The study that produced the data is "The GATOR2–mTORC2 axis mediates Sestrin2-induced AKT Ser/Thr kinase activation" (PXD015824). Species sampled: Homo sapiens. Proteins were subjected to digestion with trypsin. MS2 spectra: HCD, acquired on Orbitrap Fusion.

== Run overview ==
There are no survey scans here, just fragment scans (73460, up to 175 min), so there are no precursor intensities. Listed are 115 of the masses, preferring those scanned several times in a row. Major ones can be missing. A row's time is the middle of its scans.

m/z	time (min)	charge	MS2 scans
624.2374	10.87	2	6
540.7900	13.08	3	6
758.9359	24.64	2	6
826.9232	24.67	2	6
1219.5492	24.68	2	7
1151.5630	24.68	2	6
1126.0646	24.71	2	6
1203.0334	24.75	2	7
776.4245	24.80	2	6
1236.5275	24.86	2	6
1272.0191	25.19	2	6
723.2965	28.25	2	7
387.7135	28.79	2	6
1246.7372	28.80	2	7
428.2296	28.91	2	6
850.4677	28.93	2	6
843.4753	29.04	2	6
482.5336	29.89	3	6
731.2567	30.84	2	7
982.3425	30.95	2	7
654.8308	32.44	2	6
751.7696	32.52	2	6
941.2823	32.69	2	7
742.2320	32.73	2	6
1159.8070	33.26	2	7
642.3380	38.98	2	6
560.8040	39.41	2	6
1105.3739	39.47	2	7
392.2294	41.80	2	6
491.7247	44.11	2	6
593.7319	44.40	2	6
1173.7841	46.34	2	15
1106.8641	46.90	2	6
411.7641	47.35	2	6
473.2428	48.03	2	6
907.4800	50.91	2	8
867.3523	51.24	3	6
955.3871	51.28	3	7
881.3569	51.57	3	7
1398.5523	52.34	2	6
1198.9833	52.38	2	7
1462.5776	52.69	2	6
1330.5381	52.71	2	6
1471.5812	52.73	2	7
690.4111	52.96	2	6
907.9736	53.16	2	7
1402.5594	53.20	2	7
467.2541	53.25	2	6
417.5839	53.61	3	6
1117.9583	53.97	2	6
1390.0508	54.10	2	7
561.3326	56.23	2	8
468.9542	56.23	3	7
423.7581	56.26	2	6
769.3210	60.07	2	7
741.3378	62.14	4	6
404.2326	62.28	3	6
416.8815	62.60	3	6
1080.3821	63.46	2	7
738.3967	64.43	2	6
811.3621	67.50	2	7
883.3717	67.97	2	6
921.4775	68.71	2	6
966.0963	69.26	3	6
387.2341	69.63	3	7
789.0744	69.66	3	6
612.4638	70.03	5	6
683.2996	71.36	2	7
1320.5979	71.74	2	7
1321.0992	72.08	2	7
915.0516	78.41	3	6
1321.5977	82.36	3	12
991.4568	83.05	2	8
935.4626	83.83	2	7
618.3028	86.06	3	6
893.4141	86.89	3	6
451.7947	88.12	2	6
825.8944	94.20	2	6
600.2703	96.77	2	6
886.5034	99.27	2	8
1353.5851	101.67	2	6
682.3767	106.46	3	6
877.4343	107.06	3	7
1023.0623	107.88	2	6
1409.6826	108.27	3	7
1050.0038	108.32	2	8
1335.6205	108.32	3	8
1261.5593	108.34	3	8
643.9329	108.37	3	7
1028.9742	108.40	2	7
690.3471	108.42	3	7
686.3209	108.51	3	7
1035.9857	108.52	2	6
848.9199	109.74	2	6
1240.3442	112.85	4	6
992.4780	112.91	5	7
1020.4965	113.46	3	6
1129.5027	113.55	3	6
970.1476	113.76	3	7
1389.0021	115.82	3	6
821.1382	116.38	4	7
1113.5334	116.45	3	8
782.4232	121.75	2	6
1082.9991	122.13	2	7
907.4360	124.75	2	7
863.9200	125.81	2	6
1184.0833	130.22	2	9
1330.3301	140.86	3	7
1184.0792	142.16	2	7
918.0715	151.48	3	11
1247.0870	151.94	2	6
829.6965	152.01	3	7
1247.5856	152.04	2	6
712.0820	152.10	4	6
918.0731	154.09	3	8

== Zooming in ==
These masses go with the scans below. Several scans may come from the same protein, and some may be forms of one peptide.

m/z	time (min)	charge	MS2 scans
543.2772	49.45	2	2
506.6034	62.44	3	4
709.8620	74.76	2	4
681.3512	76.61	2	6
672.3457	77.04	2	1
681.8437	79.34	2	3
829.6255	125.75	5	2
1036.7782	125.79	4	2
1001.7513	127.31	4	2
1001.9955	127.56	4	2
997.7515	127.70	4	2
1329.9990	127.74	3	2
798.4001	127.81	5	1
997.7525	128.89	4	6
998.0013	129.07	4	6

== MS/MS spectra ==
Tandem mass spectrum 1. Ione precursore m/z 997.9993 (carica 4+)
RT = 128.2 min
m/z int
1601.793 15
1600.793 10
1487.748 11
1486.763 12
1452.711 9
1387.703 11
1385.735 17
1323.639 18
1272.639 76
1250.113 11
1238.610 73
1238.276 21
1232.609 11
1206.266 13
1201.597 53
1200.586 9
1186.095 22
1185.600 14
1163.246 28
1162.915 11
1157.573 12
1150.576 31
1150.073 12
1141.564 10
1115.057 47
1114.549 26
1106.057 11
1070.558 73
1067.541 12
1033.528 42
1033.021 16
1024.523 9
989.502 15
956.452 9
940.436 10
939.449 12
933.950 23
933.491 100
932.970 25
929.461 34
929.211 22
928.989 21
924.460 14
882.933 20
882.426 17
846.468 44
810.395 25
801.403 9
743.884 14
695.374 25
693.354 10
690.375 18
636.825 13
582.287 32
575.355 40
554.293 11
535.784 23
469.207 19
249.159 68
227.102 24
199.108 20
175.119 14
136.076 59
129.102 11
Leading candidate: LYPEGGQLLDEKFQ(deam)AAYSLTYNTIAMHSGVDTSVLR (0.85); else LYPEGGQLLDEKFQAAYSLTYNTIAMHSGVDTSVLR via the M+1 peak (0.05); else LYPEGGQLLDEKFQAAYSLTYN(deam)TIAMHSGVDTSVLR (0.05)
Protein: Sestrin-2 (SESN2, P58004)
What each peak is for the leading candidate: y1 at 175.119, y5 at 575.355, y6 at 690.375, y8 at 846.468, y9 at 933.491, y10 at 1070.558, y10++ at 535.784, y11 at 1201.597, y12 at 1272.639, y12++ at 636.825, y13 at 1385.735, y13++ at 693.354, y14 at 1486.763, y14++ at 743.884, y15 at 1600.793, y16++ at 882.426, y17++ at 932.970, y18++ at 989.502, y19++ at 1033.021, y20++ at 1114.549, y21++ at 1150.073, y22++ at 1185.600, y23++ at 1250.113, y24++ at 1323.639, y25++ at 1387.703, y32+++ at 1162.915, y34+++ at 1238.276, b14++ at 810.395, y17-NH3++ at 924.460, y19-NH3++ at 1024.523, y20-NH3++ at 1106.057, y21-NH3++ at 1141.564, b14-H2O at 1601.793, b14-H2O++ at 801.403, b21-H2O++ at 1186.095, a2 at 249.159, int. PE-CO at 199.108, int. PE at 227.102, int. PEGGQ at 469.207, int. PEGGQL at 582.287, Imm-Y at 136.076, y16++ 13C at 882.933, y20++ 13C at 1115.057, y21++ 13C at 1150.576, y32+++ 13C at 1163.246, y34+++ 13C at 1238.610

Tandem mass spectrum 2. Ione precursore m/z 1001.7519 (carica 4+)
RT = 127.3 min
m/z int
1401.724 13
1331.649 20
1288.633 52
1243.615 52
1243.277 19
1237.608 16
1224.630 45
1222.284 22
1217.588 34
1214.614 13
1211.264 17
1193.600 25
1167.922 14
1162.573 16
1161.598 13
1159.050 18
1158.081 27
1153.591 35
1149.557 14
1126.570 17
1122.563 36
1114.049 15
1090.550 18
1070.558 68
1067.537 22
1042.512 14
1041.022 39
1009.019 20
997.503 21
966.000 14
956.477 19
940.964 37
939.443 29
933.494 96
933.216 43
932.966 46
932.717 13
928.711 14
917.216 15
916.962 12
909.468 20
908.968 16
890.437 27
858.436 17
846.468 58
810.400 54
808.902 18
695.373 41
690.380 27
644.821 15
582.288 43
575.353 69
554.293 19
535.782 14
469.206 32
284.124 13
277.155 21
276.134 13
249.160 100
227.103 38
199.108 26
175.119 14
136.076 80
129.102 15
Against scan 1, this peptide measures about 15.01 Da heavier. Recurring here: that scan's y1, y5, y6, y8, y9, y10 and y10++. Shifted by that mass, divided by the ion's charge: scan 1's y32+++ to 1167.922, y34+++ to 1243.277.
Leading candidate: LYPEGGQLLDEKFQAAYSLTYNTIAM(ox)HSGVDTSVLR (0.99)
Protein: Sestrin-2 (SESN2, P58004)
What each peak is: y1 at 175.119, y5 at 575.353, y6 at 690.380, y8 at 846.468, y9 at 933.494, y10 at 1070.558, y10++ at 535.782, y11 at 1217.588, y12 at 1288.633, y12++ at 644.821, y13 at 1401.724, y15++ at 808.902, y16++ at 890.437, y17++ at 940.964, y18++ at 997.503, y19++ at 1041.022, y20++ at 1122.563, y21++ at 1158.081, y22++ at 1193.600, y32+++ at 1167.922, y34+++ at 1243.277, y34++++ at 932.717, b2 at 277.155, b8 at 858.436, y11-CH4SO at 1153.591, y12-CH4SO at 1224.630, y17-CH4SO++ at 908.968, y19-CH4SO++ at 1009.019, y20-CH4SO++ at 1090.550, y20-NH3++ at 1114.049, y21-NH3++ at 1149.557, y22-CH4SO++ at 1161.598, a2 at 249.160, int. PE-CO at 199.108, int. PE at 227.103, int. FQ at 276.134, int. PEG at 284.124, int. PEGGQ at 469.206, int. PEGGQL at 582.288, Imm-Y at 136.076, y17-CH4SO++ 13C at 909.468, y34++++ 13C at 932.966, y34++++ 13C2 at 933.216, y34+++ 13C at 1243.615

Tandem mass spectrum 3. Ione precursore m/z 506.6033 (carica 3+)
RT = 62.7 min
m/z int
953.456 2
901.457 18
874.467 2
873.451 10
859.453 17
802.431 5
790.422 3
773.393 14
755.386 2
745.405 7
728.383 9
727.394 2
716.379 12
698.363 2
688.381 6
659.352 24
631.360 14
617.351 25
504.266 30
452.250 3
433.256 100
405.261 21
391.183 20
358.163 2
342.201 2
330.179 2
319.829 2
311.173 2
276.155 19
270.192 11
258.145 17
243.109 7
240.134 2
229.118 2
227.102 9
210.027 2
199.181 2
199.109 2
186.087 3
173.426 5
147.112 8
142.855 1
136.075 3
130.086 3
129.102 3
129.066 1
Leading candidate: RLYPEGGQLLDEK (0.99)
Protein: Sestrin-2 (SESN2, P58004)
What each peak is: y1 at 147.112, y2 at 276.155, y3 at 391.183, y4 at 504.266, y5 at 617.351, y6 at 745.405, y7 at 802.431, y8 at 859.453, b2 at 270.192, b3 at 433.256, b5 at 659.352, b5++ at 330.179, b6 at 716.379, b7 at 773.393, b8 at 901.457, y1-H2O at 129.102, y1-NH3 at 130.086, y2-H2O at 258.145, y6-H2O at 727.394, y6-NH3 at 728.383, b6-H2O at 698.363, b7-H2O at 755.386, a3 at 405.261, a5 at 631.360, a6 at 688.381, int. GQ at 186.087, int. PE-CO at 199.109, int. PE at 227.102, int. LD at 229.118, int. GGQ at 243.109, int. LLD at 342.201, int. LDE at 358.163, Imm-Y at 136.075

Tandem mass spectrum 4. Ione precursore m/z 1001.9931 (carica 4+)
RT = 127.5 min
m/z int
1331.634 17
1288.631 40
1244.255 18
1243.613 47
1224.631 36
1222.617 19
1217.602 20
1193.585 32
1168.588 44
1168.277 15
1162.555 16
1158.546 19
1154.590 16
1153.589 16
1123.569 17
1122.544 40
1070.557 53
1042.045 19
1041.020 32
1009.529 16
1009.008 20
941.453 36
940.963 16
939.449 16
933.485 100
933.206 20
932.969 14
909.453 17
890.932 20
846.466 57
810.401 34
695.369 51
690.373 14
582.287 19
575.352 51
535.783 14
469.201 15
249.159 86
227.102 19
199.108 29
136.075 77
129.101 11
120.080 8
Compared with scan 2, the neutral mass is about 0.96 Da heavier. Shared peaks include scan 2's y10, y10++, y11, y12, y17++, y19++, y20++ and y22++. Shifted by that mass, divided by the ion's charge: that scan's y34+++ to 1243.613.
Leading candidate: LYPEGGQLLDEKFQ(deam)AAYSLTYNTIAM(ox)HSGVDTSVLR (0.50); else LYPEGGQ(deam)LLDEKFQAAYSLTYNTIAM(ox)HSGVDTSVLR (0.30)
Protein: Sestrin-2 (SESN2, P58004), if the peptide is right
What each peak is for the leading candidate: y5 at 575.352, y6 at 690.373, y8 at 846.466, y10 at 1070.557, y10++ at 535.783, y11 at 1217.602, y12 at 1288.631, y17++ at 940.963, y19++ at 1041.020, y20++ at 1122.544, y22++ at 1193.585, y24++ at 1331.634, y34+++ at 1243.613, b14++ at 810.401, y11-CH4SO at 1153.589, y12-CH4SO at 1224.631, a2 at 249.159, int. PE-CO at 199.108, int. PE at 227.102, int. PEGGQ at 469.201, int. PEGGQL at 582.287, Imm-F at 120.080, Imm-Y at 136.075, y11-CH4SO 13C at 1154.590

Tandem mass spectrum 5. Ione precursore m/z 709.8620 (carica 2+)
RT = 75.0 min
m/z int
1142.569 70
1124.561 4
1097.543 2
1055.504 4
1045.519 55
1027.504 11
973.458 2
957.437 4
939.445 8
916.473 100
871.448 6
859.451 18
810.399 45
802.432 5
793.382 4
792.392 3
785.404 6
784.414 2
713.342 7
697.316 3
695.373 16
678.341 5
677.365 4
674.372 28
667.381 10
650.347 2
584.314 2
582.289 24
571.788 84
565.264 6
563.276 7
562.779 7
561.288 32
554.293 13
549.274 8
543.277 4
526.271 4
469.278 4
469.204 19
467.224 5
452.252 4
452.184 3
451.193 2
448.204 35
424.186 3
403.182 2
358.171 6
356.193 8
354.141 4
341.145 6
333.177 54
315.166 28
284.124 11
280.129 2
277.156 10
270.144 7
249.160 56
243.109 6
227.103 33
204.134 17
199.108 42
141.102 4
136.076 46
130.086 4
Leading candidate: LYPEGGQLLDEK(cam) (0.40); else LYPEGGQLLDE(cam)K (0.35)
Protein: Sestrin-2 (SESN2, P58004), if the peptide is right
What each peak is for the leading candidate: y1 at 204.134, y2 at 333.177, y3 at 448.204, y4 at 561.288, y5 at 674.372, y6 at 802.432, y7 at 859.451, y8 at 916.473, y9 at 1045.519, y10 at 1142.569, y10++ at 571.788, b2 at 277.156, y2-H2O at 315.166, y4-H2O at 543.277, y6-H2O at 784.414, y6-NH3 at 785.404, y9-H2O at 1027.504, y10-H2O at 1124.561, y10-H2O++ at 562.779, y10-NH3++ at 563.276, b3-H2O at 356.193, a2 at 249.160, int. PE-CO at 199.108, int. PE at 227.103, int. GGQ at 243.109, int. PEG at 284.124, int. PEGG at 341.145, int. PEGGQ at 469.204, int. PEGGQL at 582.289, Imm-Y at 136.076

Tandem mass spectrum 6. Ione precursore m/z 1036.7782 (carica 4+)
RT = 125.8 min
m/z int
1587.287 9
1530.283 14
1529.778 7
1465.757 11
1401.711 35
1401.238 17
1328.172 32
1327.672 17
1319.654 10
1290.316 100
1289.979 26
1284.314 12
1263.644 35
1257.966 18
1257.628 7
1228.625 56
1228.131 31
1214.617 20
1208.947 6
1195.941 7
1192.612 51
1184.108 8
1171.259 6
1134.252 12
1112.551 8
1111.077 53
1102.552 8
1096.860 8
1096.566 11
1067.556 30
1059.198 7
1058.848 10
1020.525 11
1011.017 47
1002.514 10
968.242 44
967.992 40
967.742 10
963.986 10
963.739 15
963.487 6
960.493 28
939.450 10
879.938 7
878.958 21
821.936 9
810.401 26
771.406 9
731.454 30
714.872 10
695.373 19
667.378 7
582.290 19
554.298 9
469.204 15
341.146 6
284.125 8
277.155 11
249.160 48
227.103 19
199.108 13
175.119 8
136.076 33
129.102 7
Against scan 2, this peptide measures about 140.11 Da heavier. Recurring here: scan 2's b2 and y1. Shifted by that mass, divided by the ion's charge: that scan's y12++ to 714.872 (y13++ here), y15++ to 878.958 (y16++ here), y16++ to 960.493 (y17++ here), y17++ to 1011.017 (y18++ here), y18++ to 1067.556 (y19++ here).
Leading candidate: LYPEGGQLLDEKFQAAYSLTYNTIAMHSGVDTSVLRR (0.99)
Protein: Sestrin-2 (SESN2, P58004)
What each peak is: y1 at 175.119, y6 at 731.454, y13++ at 714.872, y14++ at 771.406, y15++ at 821.936, y16++ at 878.958, y17++ at 960.493, y18++ at 1011.017, y19++ at 1067.556, y20++ at 1111.077, y21++ at 1192.612, y22++ at 1228.131, y23++ at 1263.644, y24++ at 1327.672, y27++ at 1529.778, y28++ at 1587.287, y33+++ at 1214.617, y34+++ at 1257.628, y35+++ at 1289.979, y35++++ at 967.742, b2 at 277.155, y18-NH3++ at 1002.514, y20-NH3++ at 1102.552, a2 at 249.160, int. PE-CO at 199.108, int. PE at 227.103, int. PEG at 284.125, int. PEGG at 341.146, int. PEGGQ at 469.204, int. PEGGQL at 582.290, Imm-Y at 136.076, y35++++ 13C at 967.992, y35++++ 13C2 at 968.242, y22++ 13C at 1228.625, y34+++ 13C at 1257.966, y35+++ 13C at 1290.316, y24++ 13C at 1328.172, y27++ 13C at 1530.283

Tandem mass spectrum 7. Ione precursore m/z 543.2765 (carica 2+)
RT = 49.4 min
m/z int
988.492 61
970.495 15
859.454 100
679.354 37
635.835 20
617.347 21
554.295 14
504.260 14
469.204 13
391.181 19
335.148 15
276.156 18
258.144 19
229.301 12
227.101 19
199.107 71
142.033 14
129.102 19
Relative to scan 3, the neutral mass is about 432.25 Da lighter. The peaks in common include scan 3's y2, y3, y4, y5 and y8. Shifted by that mass: that scan's b5 to 227.101 (b2 here), b8 to 469.204 (b5 here).
Leading candidate: PEGGQLLDEK (0.99)
Protein: Sestrin-2 (SESN2, P58004)
What each peak is: y2 at 276.156, y3 at 391.181, y4 at 504.260, y5 at 617.347, y8 at 859.454, y9 at 988.492, b2 at 227.101, b5 at 469.204, y1-H2O at 129.102, y2-H2O at 258.144, y9-H2O at 970.495, a2 at 199.107

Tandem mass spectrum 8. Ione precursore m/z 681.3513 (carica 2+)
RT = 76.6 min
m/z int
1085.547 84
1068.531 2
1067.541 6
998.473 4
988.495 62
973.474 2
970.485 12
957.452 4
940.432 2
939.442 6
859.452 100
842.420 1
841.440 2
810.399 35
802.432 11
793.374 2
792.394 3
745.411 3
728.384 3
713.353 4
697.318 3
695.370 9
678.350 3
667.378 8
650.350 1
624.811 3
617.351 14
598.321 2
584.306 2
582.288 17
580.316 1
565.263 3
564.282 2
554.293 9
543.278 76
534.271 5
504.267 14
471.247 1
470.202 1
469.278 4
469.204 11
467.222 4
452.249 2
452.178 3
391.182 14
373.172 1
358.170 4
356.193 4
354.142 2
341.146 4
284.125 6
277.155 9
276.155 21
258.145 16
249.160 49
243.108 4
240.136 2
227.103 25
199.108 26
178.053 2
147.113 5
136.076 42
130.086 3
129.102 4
Compared with scan 3, this peptide measures about 156.10 Da lighter. Recurring here: that scan's y1, y2, y3, y4, y5, y6, y7 and y8. Moved by the same mass: scan 3's b3 to 277.155 (b2 here).
Leading candidate: LYPEGGQLLDEK (0.99)
Protein: Sestrin-2 (SESN2, P58004)
What each peak is: y1 at 147.113, y2 at 276.155, y3 at 391.182, y4 at 504.267, y5 at 617.351, y6 at 745.411, y7 at 802.432, y8 at 859.452, y9 at 988.495, y10 at 1085.547, y10++ at 543.278, y11++ at 624.811, b2 at 277.155, y1-H2O at 129.102, y1-NH3 at 130.086, y2-H2O at 258.145, y3-H2O at 373.172, y6-NH3 at 728.384, y8-H2O at 841.440, y8-NH3 at 842.420, y9-H2O at 970.485, y10-H2O at 1067.541, y10-H2O++ at 534.271, b3-H2O at 356.193, b10-H2O at 1068.531, a2 at 249.160, int. PE-CO at 199.108, int. PE at 227.103, int. GGQ at 243.108, int. PEG at 284.125, int. PEGG at 341.146, int. PEGGQ at 469.204, int. LLDE at 471.247, int. PEGGQL at 582.288, Imm-Y at 136.076

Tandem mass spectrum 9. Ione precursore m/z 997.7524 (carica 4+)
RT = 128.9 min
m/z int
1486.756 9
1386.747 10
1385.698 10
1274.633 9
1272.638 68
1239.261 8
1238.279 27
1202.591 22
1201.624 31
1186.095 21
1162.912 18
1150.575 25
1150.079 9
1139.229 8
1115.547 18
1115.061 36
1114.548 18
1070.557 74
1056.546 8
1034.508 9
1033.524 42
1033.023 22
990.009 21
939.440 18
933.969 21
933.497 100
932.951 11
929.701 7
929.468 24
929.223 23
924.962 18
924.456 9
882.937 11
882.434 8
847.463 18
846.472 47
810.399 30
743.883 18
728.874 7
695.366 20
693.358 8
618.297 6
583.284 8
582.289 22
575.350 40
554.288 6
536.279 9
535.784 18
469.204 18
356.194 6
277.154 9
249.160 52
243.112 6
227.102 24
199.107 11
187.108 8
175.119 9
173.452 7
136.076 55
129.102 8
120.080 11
Relative to scan 1, the neutral mass is about 0.99 Da lighter. Recurring here: that scan's y13++, y14, y14++, y16++, y17++, y19++, y20++ and y21++.
Leading candidate: LYPEGGQLLDEKFQAAYSLTYNTIAMHSGVDTSVLR (0.90)
Protein: Sestrin-2 (SESN2, P58004)
What each peak is: y1 at 175.119, y5 at 575.350, y8 at 846.472, y9 at 933.497, y10 at 1070.557, y10++ at 535.784, y12 at 1272.638, y13 at 1385.698, y13++ at 693.358, y14 at 1486.756, y14++ at 743.883, y16++ at 882.434, y17++ at 932.951, y19++ at 1033.023, y20++ at 1114.548, y21++ at 1150.079, b2 at 277.154, y17-NH3++ at 924.456, b3-H2O at 356.194, b21-NH3++ at 1186.095, a2 at 249.160, int. SV at 187.108, int. PE-CO at 199.107, int. PE at 227.102, int. PEGGQ at 469.204, int. PEGGQL at 582.289, Imm-F at 120.080, Imm-Y at 136.076, y16++ 13C at 882.937, y17-NH3++ 13C at 924.962, y19++ 13C at 1033.524

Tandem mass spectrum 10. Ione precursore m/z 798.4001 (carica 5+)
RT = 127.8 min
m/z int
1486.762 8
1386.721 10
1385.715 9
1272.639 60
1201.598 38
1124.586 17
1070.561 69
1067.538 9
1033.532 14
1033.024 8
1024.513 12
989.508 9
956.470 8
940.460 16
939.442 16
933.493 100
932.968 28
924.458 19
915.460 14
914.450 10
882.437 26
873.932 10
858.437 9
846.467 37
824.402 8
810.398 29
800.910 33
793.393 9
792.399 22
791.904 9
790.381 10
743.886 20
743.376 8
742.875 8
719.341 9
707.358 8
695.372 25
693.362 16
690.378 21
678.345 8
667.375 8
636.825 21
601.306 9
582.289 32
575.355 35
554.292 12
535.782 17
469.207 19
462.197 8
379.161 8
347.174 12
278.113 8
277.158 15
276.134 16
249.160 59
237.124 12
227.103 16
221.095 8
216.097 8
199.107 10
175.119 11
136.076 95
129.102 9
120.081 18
Same neutral mass as scan 9, at another charge. Shared peaks include scan 9's y12, y13, y13++, y14, y14++, y16++, y17++ and y19++.
Leading candidate: LYPEGGQLLDEKFQAAYSLTYNTIAMHSGVDTSVLR (0.99)
Protein: Sestrin-2 (SESN2, P58004)
What each peak is: y1 at 175.119, y5 at 575.355, y6 at 690.378, y8 at 846.467, y9 at 933.493, y10 at 1070.561, y10++ at 535.782, y11 at 1201.598, y11++ at 601.306, y12 at 1272.639, y12++ at 636.825, y13 at 1385.715, y13++ at 693.362, y14 at 1486.762, y14++ at 743.886, y15++ at 800.910, y16++ at 882.437, y17++ at 932.968, y18++ at 989.508, y19++ at 1033.024, y20+++ at 743.376, y30+++ at 1124.586, b2 at 277.158, b8 at 858.437, y15-H2O++ at 791.904, y15-NH3++ at 792.399, y16-NH3++ at 873.932, y17-NH3++ at 924.458, y19-NH3++ at 1024.513, a2 at 249.160, int. PE-CO at 199.107, int. NT at 216.097, int. PE at 227.103, int. FQ at 276.134, int. YN at 278.113, int. FQA at 347.174, int. TYN at 379.161, int. PEGGQ at 469.207, int. PEGGQL at 582.289, Imm-F at 120.081, Imm-Y at 136.076, y19++ 13C at 1033.532, y13 13C at 1386.721

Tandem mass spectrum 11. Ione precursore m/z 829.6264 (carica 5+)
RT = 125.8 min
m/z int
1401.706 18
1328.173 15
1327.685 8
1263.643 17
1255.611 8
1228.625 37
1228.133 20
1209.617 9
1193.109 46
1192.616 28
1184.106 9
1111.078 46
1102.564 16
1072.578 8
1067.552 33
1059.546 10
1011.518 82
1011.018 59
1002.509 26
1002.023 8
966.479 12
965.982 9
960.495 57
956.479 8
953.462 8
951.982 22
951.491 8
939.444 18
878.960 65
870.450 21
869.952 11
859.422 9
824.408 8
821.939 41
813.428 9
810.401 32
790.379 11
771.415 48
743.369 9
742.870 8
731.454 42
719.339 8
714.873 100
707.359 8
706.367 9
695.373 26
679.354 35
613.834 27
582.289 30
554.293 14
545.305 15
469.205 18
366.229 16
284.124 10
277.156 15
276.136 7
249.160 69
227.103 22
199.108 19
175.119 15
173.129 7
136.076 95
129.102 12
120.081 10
The same neutral mass as scan 6, in a different charge state and at about the same time. Shared peaks include that scan's y16++, y17++, y18++, y19++, y20++, y21++, y22++ and y23++.
Leading candidate: LYPEGGQLLDEKFQAAYSLTYNTIAMHSGVDTSVLRR (0.99)
Protein: Sestrin-2 (SESN2, P58004)
What each peak is: y1 at 175.119, y6 at 731.454, y6++ at 366.229, y10++ at 545.305, y11++ at 613.834, y12++ at 679.354, y13++ at 714.873, y14++ at 771.415, y15++ at 821.939, y16++ at 878.960, y17++ at 960.495, y18++ at 1011.018, y19++ at 1067.552, y20++ at 1111.078, y21++ at 1192.616, y22++ at 1228.133, y23++ at 1263.643, b2 at 277.156, y10-NH3 at 1072.578, y13-NH3++ at 706.367, y15-NH3++ at 813.428, y16-H2O++ at 869.952, y16-NH3++ at 870.450, y17-H2O++ at 951.491, y17-NH3++ at 951.982, y18-NH3++ at 1002.509, y20-NH3++ at 1102.564, a2 at 249.160, int. PE-CO at 199.108, int. PE at 227.103, int. FQ at 276.136, int. PEG at 284.124, int. PEGGQ at 469.205, int. PEGGQL at 582.289, Imm-F at 120.081, Imm-Y at 136.076, y18++ 13C at 1011.518, y21++ 13C at 1193.109, y22++ 13C at 1228.625

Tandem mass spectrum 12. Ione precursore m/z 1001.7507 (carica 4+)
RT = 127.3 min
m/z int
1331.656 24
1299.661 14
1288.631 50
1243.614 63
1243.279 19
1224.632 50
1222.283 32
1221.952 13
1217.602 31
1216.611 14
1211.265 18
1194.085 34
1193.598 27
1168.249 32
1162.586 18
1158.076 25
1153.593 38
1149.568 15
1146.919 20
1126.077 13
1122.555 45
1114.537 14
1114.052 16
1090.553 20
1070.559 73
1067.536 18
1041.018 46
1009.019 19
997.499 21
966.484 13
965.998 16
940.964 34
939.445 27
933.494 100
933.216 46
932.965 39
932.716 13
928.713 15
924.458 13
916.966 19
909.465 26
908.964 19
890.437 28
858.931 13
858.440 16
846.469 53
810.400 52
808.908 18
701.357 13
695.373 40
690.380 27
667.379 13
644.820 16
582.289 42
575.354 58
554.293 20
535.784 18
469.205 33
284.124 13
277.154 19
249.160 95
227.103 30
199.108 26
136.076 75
Same precursor as scan 2 and at about the same time. Recurring here: scan 2's y17++, y18++, y19++, y20++, y21++, y22++, y34+++ and y34++++.
Leading candidate: LYPEGGQLLDEKFQAAYSLTYNTIAM(ox)HSGVDTSVLR (0.99)
Protein: Sestrin-2 (SESN2, P58004)
What each peak is: y5 at 575.354, y6 at 690.380, y8 at 846.469, y9 at 933.494, y10 at 1070.559, y10++ at 535.784, y11 at 1217.602, y12 at 1288.631, y12++ at 644.820, y13++ at 701.357, y15++ at 808.908, y16++ at 890.437, y17++ at 940.964, y18++ at 997.499, y19++ at 1041.018, y20++ at 1122.555, y21++ at 1158.076, y22++ at 1193.598, y34+++ at 1243.279, y34++++ at 932.716, b2 at 277.154, b8 at 858.440, y11-CH4SO at 1153.593, y12-CH4SO at 1224.632, y17-CH4SO++ at 908.964, y19-CH4SO++ at 1009.019, y20-CH4SO++ at 1090.553, y20-NH3++ at 1114.052, y21-CH4SO++ at 1126.077, y21-NH3++ at 1149.568, a2 at 249.160, int. PE-CO at 199.108, int. PE at 227.103, int. PEG at 284.124, int. PEGGQ at 469.205, int. PEGGQL at 582.289, Imm-Y at 136.076, y17-CH4SO++ 13C at 909.465, y34++++ 13C at 932.965, y34++++ 13C2 at 933.216, y34+++ 13C at 1243.614

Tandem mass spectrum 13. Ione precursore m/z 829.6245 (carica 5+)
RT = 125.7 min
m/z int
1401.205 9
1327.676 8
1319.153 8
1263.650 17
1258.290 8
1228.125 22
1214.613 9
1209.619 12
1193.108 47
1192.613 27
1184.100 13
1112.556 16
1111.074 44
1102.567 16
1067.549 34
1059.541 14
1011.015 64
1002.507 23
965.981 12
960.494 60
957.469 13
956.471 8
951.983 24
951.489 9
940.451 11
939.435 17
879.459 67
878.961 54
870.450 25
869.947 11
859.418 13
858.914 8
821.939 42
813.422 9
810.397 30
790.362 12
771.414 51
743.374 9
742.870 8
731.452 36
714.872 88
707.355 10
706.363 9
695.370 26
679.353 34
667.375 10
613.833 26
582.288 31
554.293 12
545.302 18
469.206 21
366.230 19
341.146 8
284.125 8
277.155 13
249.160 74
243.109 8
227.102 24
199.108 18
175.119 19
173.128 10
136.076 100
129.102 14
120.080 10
Same neutral mass as scan 6, in a different charge state and at about the same time. The peaks in common include scan 6's y18++, y19++, y20++, y21++, y22++, y23++, y24++ and y33+++.
Leading candidate: LYPEGGQLLDEKFQAAYSLTYNTIAMHSGVDTSVLRR (0.99)
Protein: Sestrin-2 (SESN2, P58004)
What each peak is: y1 at 175.119, y6 at 731.452, y6++ at 366.230, y10++ at 545.302, y11++ at 613.833, y12++ at 679.353, y13++ at 714.872, y14++ at 771.414, y15++ at 821.939, y16++ at 878.961, y17++ at 960.494, y18++ at 1011.015, y19++ at 1067.549, y20++ at 1111.074, y21++ at 1192.613, y22++ at 1228.125, y23++ at 1263.650, y24++ at 1327.676, y25++ at 1401.205, y33+++ at 1214.613, b2 at 277.155, y13-NH3++ at 706.363, y15-NH3++ at 813.422, y16-H2O++ at 869.947, y16-NH3++ at 870.450, y17-H2O++ at 951.489, y17-NH3++ at 951.983, y18-NH3++ at 1002.507, y20-NH3++ at 1102.567, y21-NH3++ at 1184.100, y24-NH3++ at 1319.153, a2 at 249.160, int. PE-CO at 199.108, int. PE at 227.102, int. GGQ at 243.109, int. PEG at 284.125, int. PEGG at 341.146, int. PEGGQ at 469.206, int. PEGGQL at 582.288, Imm-F at 120.080, Imm-Y at 136.076, y16++ 13C at 879.459, y21++ 13C at 1193.108

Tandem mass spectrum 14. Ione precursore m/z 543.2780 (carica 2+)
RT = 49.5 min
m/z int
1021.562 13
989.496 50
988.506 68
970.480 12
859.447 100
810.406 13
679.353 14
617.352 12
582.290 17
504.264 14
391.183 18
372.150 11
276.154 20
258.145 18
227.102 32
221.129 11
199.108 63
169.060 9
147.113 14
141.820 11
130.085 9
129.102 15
The same precursor as scan 7 and at about the same time. Shared peaks include that scan's b2, y2, y3, y4, y5, y8 and y9.
Leading candidate: PEGGQLLDEK (0.99)
Protein: Sestrin-2 (SESN2, P58004)
What each peak is: y1 at 147.113, y2 at 276.154, y3 at 391.183, y4 at 504.264, y5 at 617.352, y8 at 859.447, y9 at 988.506, b2 at 227.102, b6 at 582.290, b8 at 810.406, y1-H2O at 129.102, y1-NH3 at 130.085, y2-H2O at 258.145, y9-H2O at 970.480, a2 at 199.108, int. EGGQ at 372.150

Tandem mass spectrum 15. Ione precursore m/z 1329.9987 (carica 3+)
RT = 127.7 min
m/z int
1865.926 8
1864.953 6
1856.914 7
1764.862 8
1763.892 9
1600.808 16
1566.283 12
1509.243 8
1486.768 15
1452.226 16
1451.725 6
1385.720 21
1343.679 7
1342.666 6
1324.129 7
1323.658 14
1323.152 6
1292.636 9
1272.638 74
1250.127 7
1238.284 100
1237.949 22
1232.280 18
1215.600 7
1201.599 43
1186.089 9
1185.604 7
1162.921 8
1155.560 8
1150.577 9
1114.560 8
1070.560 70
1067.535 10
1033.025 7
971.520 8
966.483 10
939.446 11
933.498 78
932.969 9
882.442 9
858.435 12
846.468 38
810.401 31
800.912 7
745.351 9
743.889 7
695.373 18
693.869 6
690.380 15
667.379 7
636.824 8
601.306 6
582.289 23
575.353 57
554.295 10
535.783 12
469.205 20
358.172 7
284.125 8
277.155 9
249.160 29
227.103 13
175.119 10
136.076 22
Same neutral mass as scan 9, at another charge. Recurring here: that scan's y12, y13, y14, y14++, y16++, y17++, y19++ and y20++.
Leading candidate: LYPEGGQLLDEKFQAAYSLTYNTIAMHSGVDTSVLR (0.99)
Protein: Sestrin-2 (SESN2, P58004)
What each peak is: y1 at 175.119, y5 at 575.353, y6 at 690.380, y8 at 846.468, y9 at 933.498, y10 at 1070.560, y10++ at 535.783, y11 at 1201.599, y11++ at 601.306, y12 at 1272.638, y12++ at 636.824, y13 at 1385.720, y14 at 1486.768, y14++ at 743.889, y15 at 1600.808, y15++ at 800.912, y16 at 1763.892, y16++ at 882.442, y17++ at 932.969, y19++ at 1033.025, y20++ at 1114.560, y22++ at 1185.604, y24++ at 1323.152, y26++ at 1451.725, y27++ at 1509.243, y34+++ at 1237.949, b2 at 277.155, b7 at 745.351, b8 at 858.435, b9 at 971.520, b11 at 1215.600, b12 at 1343.679, b21-NH3++ at 1186.089, a2 at 249.160, int. PE at 227.103, int. PEG at 284.125, int. PEGGQ at 469.205, int. PEGGQL at 582.289, Imm-Y at 136.076, y24++ 13C at 1323.658, y26++ 13C at 1452.226

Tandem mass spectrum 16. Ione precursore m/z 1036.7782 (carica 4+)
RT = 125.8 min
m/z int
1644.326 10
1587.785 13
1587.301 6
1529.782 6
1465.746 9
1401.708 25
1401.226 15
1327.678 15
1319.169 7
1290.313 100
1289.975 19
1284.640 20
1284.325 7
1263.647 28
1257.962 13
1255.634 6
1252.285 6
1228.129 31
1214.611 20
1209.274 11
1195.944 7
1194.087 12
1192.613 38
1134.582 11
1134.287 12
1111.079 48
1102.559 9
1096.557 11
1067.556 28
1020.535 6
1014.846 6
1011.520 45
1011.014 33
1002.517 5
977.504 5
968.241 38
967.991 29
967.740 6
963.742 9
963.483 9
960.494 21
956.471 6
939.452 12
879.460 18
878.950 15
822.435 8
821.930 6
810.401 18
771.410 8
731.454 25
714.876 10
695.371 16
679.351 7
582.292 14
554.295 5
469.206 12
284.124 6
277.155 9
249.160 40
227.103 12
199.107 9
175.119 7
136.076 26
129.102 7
Same precursor as scan 6 and at about the same time. The peaks in common include that scan's y22++, y23++, y24++, y27++, y28++, y33+++, y35+++ and y35++++.
Leading candidate: LYPEGGQLLDEKFQAAYSLTYNTIAMHSGVDTSVLRR (0.99)
Protein: Sestrin-2 (SESN2, P58004)
What each peak is: y1 at 175.119, y6 at 731.454, y12++ at 679.351, y13++ at 714.876, y14++ at 771.410, y15++ at 821.930, y16++ at 878.950, y17++ at 960.494, y18++ at 1011.014, y19++ at 1067.556, y20++ at 1111.079, y21++ at 1192.613, y22++ at 1228.129, y23++ at 1263.647, y24++ at 1327.678, y25++ at 1401.226, y27++ at 1529.782, y28++ at 1587.301, y33+++ at 1214.611, y35+++ at 1289.975, y35++++ at 967.740, b2 at 277.155, y18-NH3++ at 1002.517, y20-NH3++ at 1102.559, y24-NH3++ at 1319.169, a2 at 249.160, int. PE-CO at 199.107, int. PE at 227.103, int. PEG at 284.124, int. PEGGQ at 469.206, int. PEGGQL at 582.292, Imm-Y at 136.076, y15++ 13C at 822.435, y16++ 13C at 879.460, y18++ 13C at 1011.520

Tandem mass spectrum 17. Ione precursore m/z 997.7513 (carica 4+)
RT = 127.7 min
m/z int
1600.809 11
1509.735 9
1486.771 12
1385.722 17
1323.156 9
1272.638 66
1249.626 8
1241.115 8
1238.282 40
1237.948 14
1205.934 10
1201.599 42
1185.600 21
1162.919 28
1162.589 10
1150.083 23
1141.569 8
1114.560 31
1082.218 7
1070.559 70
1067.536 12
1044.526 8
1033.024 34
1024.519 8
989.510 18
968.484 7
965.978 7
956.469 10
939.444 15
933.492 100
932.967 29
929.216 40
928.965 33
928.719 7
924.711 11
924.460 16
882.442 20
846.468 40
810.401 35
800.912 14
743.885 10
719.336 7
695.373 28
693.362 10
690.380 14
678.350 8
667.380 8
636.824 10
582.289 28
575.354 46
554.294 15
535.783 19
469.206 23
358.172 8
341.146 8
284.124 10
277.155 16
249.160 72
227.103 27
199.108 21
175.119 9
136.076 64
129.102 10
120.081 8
The same neutral mass as scan 15, at another charge and at about the same time. Recurring here: that scan's y15++, y16++, y17++, y19++, y20++, y22++, y24++ and y34+++.
Leading candidate: LYPEGGQLLDEKFQAAYSLTYNTIAMHSGVDTSVLR (0.99)
Protein: Sestrin-2 (SESN2, P58004)
What each peak is: y1 at 175.119, y5 at 575.354, y6 at 690.380, y8 at 846.468, y9 at 933.492, y10 at 1070.559, y10++ at 535.783, y11 at 1201.599, y12 at 1272.638, y12++ at 636.824, y13 at 1385.722, y13++ at 693.362, y14 at 1486.771, y14++ at 743.885, y15 at 1600.809, y15++ at 800.912, y16++ at 882.442, y17++ at 932.967, y18++ at 989.510, y19++ at 1033.024, y20++ at 1114.560, y21++ at 1150.083, y22++ at 1185.600, y23++ at 1249.626, y24++ at 1323.156, y32+++ at 1162.589, y34+++ at 1237.948, y34++++ at 928.719, b2 at 277.155, y17-NH3++ at 924.460, y19-NH3++ at 1024.519, y21-NH3++ at 1141.569, y23-NH3++ at 1241.115, a2 at 249.160, int. PE-CO at 199.108, int. PE at 227.103, int. PEG at 284.124, int. PEGG at 341.146, int. PEGGQ at 469.206, int. PEGGQL at 582.289, Imm-F at 120.081, Imm-Y at 136.076, y32+++ 13C at 1162.919, y34+++ 13C at 1238.282

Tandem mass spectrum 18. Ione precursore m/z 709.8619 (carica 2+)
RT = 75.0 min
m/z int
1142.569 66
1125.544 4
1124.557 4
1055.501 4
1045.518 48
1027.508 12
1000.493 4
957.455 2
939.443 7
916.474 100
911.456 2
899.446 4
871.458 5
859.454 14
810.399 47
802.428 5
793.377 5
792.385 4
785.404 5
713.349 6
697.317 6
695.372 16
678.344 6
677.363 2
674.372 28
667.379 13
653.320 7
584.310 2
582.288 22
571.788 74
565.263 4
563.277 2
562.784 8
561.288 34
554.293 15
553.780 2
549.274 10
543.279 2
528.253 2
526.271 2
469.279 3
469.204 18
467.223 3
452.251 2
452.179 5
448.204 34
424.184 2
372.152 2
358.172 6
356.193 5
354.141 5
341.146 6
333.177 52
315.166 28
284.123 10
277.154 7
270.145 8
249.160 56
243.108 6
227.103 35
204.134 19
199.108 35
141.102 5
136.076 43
Against scan 8, this peptide measures about 57.02 Da heavier. Recurring here: scan 8's b2. Shifted by that mass: that scan's y1 to 204.134, y2 to 333.177, y3 to 448.204, y4 to 561.288, y5 to 674.372.
Leading candidate: LYPEGGQLLDEK(cam) (0.65); else LYPEGGQLLDE(cam)K (0.10)
Protein: Sestrin-2 (SESN2, P58004), if the peptide is right
What each peak is for the leading candidate: y1 at 204.134, y2 at 333.177, y3 at 448.204, y4 at 561.288, y5 at 674.372, y6 at 802.428, y7 at 859.454, y8 at 916.474, y9 at 1045.518, y10 at 1142.569, y10++ at 571.788, y11++ at 653.320, b2 at 277.154, y2-H2O at 315.166, y4-H2O at 543.279, y6-NH3 at 785.404, y8-NH3 at 899.446, y9-H2O at 1027.508, y10-H2O at 1124.557, y10-NH3 at 1125.544, y10-H2O++ at 562.784, y10-NH3++ at 563.277, b3-H2O at 356.193, a2 at 249.160, int. PE-CO at 199.108, int. PE at 227.103, int. GGQ at 243.108, int. PEG at 284.123, int. PEGG at 341.146, int. EGGQ at 372.152, int. PEGGQ at 469.204, int. PEGGQL at 582.288, Imm-Y at 136.076

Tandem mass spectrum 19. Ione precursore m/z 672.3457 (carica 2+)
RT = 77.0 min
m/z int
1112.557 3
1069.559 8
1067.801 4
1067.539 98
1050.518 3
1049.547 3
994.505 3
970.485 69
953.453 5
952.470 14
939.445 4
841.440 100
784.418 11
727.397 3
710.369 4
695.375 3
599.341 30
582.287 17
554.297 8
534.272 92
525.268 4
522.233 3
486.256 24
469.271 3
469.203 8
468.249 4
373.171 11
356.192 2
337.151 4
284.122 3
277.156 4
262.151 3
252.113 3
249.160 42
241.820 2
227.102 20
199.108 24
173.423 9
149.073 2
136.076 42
Compared with scan 8, the neutral mass is about 18.01 Da lighter. Shared peaks include scan 8's b2. Shifted by that mass: scan 8's y3 to 373.171, y4 to 486.256, y5 to 599.341, y6 to 727.397, y7 to 784.418.
Leading candidate: LYPEGGQLLD(-h2o)EK (0.50); else LYPEGGQLLDE(-h2o)K (0.40)
Protein: Sestrin-2 (SESN2, P58004)
What each peak is for the leading candidate: y3 at 373.171, y4 at 486.256, y5 at 599.341, y6 at 727.397, y7 at 784.418, y8 at 841.440, y9 at 970.485, y10 at 1067.539, y10++ at 534.272, b2 at 277.156, y4-H2O at 468.249, y6-NH3 at 710.369, y9-H2O at 952.470, y9-NH3 at 953.453, y10-H2O++ at 525.268, b10-H2O at 1050.518, a2 at 249.160, int. PE-CO at 199.108, int. PE at 227.102, int. PEG at 284.122, int. GGQL at 356.192, int. PEGGQ at 469.203, int. PEGGQL at 582.287, Imm-Y at 136.076

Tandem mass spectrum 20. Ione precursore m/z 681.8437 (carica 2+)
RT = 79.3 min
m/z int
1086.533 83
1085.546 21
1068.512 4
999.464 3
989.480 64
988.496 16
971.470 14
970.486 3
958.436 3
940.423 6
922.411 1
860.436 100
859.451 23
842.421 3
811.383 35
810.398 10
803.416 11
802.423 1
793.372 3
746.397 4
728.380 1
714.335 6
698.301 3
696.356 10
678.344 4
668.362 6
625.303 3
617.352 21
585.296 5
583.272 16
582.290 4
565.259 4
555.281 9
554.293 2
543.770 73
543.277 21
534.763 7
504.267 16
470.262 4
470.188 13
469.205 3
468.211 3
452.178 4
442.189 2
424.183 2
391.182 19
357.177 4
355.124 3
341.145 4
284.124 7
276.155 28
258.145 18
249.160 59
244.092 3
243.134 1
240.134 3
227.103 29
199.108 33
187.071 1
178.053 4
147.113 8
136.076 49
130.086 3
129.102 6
Compared with scan 8, this peptide measures about 0.98 Da heavier. Shared peaks include scan 8's y1, y2, y3, y4 and y5. Moved by the same mass: scan 8's y6 to 746.397, y7 to 803.416, y8 to 860.436, y9 to 989.480, y10 to 1086.533.
Leading candidate: LYPEGGQ(deam)LLDEK (0.99)
Protein: Sestrin-2 (SESN2, P58004)
What each peak is: y1 at 147.113, y2 at 276.155, y3 at 391.182, y4 at 504.267, y5 at 617.352, y6 at 746.397, y7 at 803.416, y8 at 860.436, y9 at 989.480, y10 at 1086.533, y10++ at 543.770, y11++ at 625.303, y1-H2O at 129.102, y1-NH3 at 130.086, y2-H2O at 258.145, y6-H2O at 728.380, y8-H2O at 842.421, y9-H2O at 971.470, y10-H2O++ at 534.763, a2 at 249.160, int. EG at 187.071, int. PE-CO at 199.108, int. PE at 227.103, int. Q(deam)L at 243.134, int. EGG at 244.092, int. PEG at 284.124, int. PEGG at 341.145, int. GGQ(deam)L at 357.177, int. PEGGQ(deam) at 470.188, int. PEGGQ(deam)L at 583.272, Imm-Y at 136.076

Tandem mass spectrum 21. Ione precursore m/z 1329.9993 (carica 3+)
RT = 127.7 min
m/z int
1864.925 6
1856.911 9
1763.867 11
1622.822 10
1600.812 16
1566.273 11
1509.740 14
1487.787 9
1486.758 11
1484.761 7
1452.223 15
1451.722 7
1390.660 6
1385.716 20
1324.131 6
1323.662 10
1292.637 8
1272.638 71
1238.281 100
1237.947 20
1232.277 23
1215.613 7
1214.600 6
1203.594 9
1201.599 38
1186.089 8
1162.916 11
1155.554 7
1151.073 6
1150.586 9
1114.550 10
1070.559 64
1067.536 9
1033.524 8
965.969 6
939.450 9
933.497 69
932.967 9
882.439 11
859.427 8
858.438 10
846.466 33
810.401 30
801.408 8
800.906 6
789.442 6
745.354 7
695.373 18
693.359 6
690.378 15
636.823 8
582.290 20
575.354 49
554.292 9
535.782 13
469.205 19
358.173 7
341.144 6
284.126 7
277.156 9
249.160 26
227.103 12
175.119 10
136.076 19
The same neutral mass as scan 17, at another charge and at about the same time. The peaks in common include that scan's y13++, y14, y15, y15++, y16++, y17++, y20++ and y34+++.
Leading candidate: LYPEGGQLLDEKFQAAYSLTYNTIAMHSGVDTSVLR (0.99)
Protein: Sestrin-2 (SESN2, P58004)
What each peak is: y1 at 175.119, y5 at 575.354, y6 at 690.378, y7 at 789.442, y8 at 846.466, y9 at 933.497, y10 at 1070.559, y10++ at 535.782, y11 at 1201.599, y12 at 1272.638, y12++ at 636.823, y13 at 1385.716, y13++ at 693.359, y14 at 1486.758, y15 at 1600.812, y15++ at 800.906, y16 at 1763.867, y16++ at 882.439, y17 at 1864.925, y17++ at 932.967, y20++ at 1114.550, y26++ at 1451.722, y34+++ at 1237.947, b2 at 277.156, b7 at 745.354, b8 at 858.438, b14-NH3++ at 801.408, b21-NH3++ at 1186.089, a2 at 249.160, int. PE at 227.103, int. PEG at 284.126, int. PEGG at 341.144, int. PEGGQ at 469.205, int. PEGGQL at 582.290, Imm-Y at 136.076, y26++ 13C at 1452.223

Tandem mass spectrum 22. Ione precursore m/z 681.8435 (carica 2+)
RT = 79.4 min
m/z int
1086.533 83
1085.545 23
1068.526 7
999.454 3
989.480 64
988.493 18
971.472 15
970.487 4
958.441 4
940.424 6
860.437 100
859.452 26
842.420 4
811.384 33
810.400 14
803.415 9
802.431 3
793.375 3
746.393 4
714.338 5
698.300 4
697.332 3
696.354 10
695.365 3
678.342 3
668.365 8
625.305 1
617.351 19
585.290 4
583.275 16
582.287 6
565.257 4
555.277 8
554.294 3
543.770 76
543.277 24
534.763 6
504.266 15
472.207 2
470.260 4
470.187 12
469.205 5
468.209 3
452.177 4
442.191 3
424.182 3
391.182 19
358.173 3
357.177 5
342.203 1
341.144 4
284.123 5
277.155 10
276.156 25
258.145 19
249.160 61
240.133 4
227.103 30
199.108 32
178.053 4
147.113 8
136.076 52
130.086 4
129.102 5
Same precursor as scan 20 and at about the same time. The peaks in common include that scan's y5, y6, y7, y8, y9, y10, y10++ and y11++.
Leading candidate: LYPEGGQ(deam)LLDEK (0.99)
Protein: Sestrin-2 (SESN2, P58004)
What each peak is: y1 at 147.113, y2 at 276.156, y3 at 391.182, y4 at 504.266, y5 at 617.351, y6 at 746.393, y7 at 803.415, y8 at 860.437, y9 at 989.480, y10 at 1086.533, y10++ at 543.770, y11++ at 625.305, b2 at 277.155, y1-H2O at 129.102, y1-NH3 at 130.086, y2-H2O at 258.145, y8-H2O at 842.420, y9-H2O at 971.472, y10-H2O at 1068.526, y10-H2O++ at 534.763, a2 at 249.160, int. PE-CO at 199.108, int. PE at 227.103, int. PEG at 284.123, int. PEGG at 341.144, int. LLD at 342.203, int. GGQ(deam)L at 357.177, int. PEGGQ(deam) at 470.187, int. PEGGQ(deam)L at 583.275, Imm-Y at 136.076

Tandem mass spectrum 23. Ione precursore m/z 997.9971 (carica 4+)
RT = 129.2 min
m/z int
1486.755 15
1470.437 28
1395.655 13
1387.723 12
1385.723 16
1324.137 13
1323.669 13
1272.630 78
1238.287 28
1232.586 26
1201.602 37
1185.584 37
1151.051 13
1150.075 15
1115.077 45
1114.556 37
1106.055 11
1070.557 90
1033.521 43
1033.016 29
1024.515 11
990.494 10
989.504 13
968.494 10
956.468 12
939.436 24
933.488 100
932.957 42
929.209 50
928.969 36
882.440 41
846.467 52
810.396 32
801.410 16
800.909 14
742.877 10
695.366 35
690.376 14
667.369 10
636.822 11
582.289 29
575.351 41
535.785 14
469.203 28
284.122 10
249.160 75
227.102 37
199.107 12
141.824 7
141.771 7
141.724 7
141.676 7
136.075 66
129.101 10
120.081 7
Same precursor as scan 1. A modification may sit on another residue here, which would move the fragments between the two sites. Shared peaks include scan 1's y16++, y17++, y18++, y19++, y20++, y21++, y22++ and y34+++.
Leading candidate: LYPEGGQ(deam)LLDEKFQAAYSLTYNTIAMHSGVDTSVLR (0.50); else LYPEGGQLLDEKFQ(deam)AAYSLTYNTIAMHSGVDTSVLR (0.30)
Protein: Sestrin-2 (SESN2, P58004), if the peptide is right
What each peak is for the leading candidate: y5 at 575.351, y6 at 690.376, y8 at 846.467, y9 at 933.488, y10 at 1070.557, y10++ at 535.785, y11 at 1201.602, y12 at 1272.630, y12++ at 636.822, y13 at 1385.723, y14 at 1486.755, y15++ at 800.909, y16++ at 882.440, y17++ at 932.957, y18++ at 989.504, y19++ at 1033.016, y20++ at 1114.556, y21++ at 1150.075, y22++ at 1185.584, y34+++ at 1238.287, b14++ at 810.396, y19-NH3++ at 1024.515, y20-NH3++ at 1106.055, b14-H2O++ at 801.410, a2 at 249.160, int. PE-CO at 199.107, int. PE at 227.102, int. PEG at 284.122, Imm-F at 120.081, Imm-Y at 136.075, y19++ 13C at 1033.521

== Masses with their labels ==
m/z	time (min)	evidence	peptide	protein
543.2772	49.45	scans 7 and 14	PEGGQLLDEK	SESN2
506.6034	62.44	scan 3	RLYPEGGQLLDEK	SESN2
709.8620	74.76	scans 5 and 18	LYPEGGQLLDEK(cam) (uncertain)	SESN2, if the peptide is right
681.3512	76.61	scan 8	LYPEGGQLLDEK	SESN2
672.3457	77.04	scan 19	LYPEGGQLLD(-h2o)EK (site uncertain)	SESN2
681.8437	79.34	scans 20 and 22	LYPEGGQ(deam)LLDEK	SESN2
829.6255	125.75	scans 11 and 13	LYPEGGQLLDEKFQAAYSLTYNTIAMHSGVDTSVLRR	SESN2
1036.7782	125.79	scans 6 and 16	LYPEGGQLLDEKFQAAYSLTYNTIAMHSGVDTSVLRR	SESN2
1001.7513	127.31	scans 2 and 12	LYPEGGQLLDEKFQAAYSLTYNTIAM(ox)HSGVDTSVLR	SESN2
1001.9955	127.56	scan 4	LYPEGGQLLDEKFQ(deam)AAYSLTYNTIAM(ox)HSGVDTSVLR (uncertain)	SESN2, if the peptide is right
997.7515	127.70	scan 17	LYPEGGQLLDEKFQAAYSLTYNTIAMHSGVDTSVLR	SESN2
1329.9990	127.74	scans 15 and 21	LYPEGGQLLDEKFQAAYSLTYNTIAMHSGVDTSVLR	SESN2
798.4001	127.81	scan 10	LYPEGGQLLDEKFQAAYSLTYNTIAMHSGVDTSVLR	SESN2
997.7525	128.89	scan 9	LYPEGGQLLDEKFQAAYSLTYNTIAMHSGVDTSVLR	SESN2
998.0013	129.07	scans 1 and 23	LYPEGGQLLDEKFQ(deam)AAYSLTYNTIAMHSGVDTSVLR (modification uncertain)	SESN2

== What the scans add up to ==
- Scans 1, 2, 3, 6, 7, 8, 9, 10, 11, 12, 13, 14, 15, 16, 17, 19, 20, 21 and 22: 5 peptides of Sestrin-2 (SESN2, P58004). These scans cover residues 354-391 of its 480 residues. Scans 4, 5, 18 and 23 may belong here too.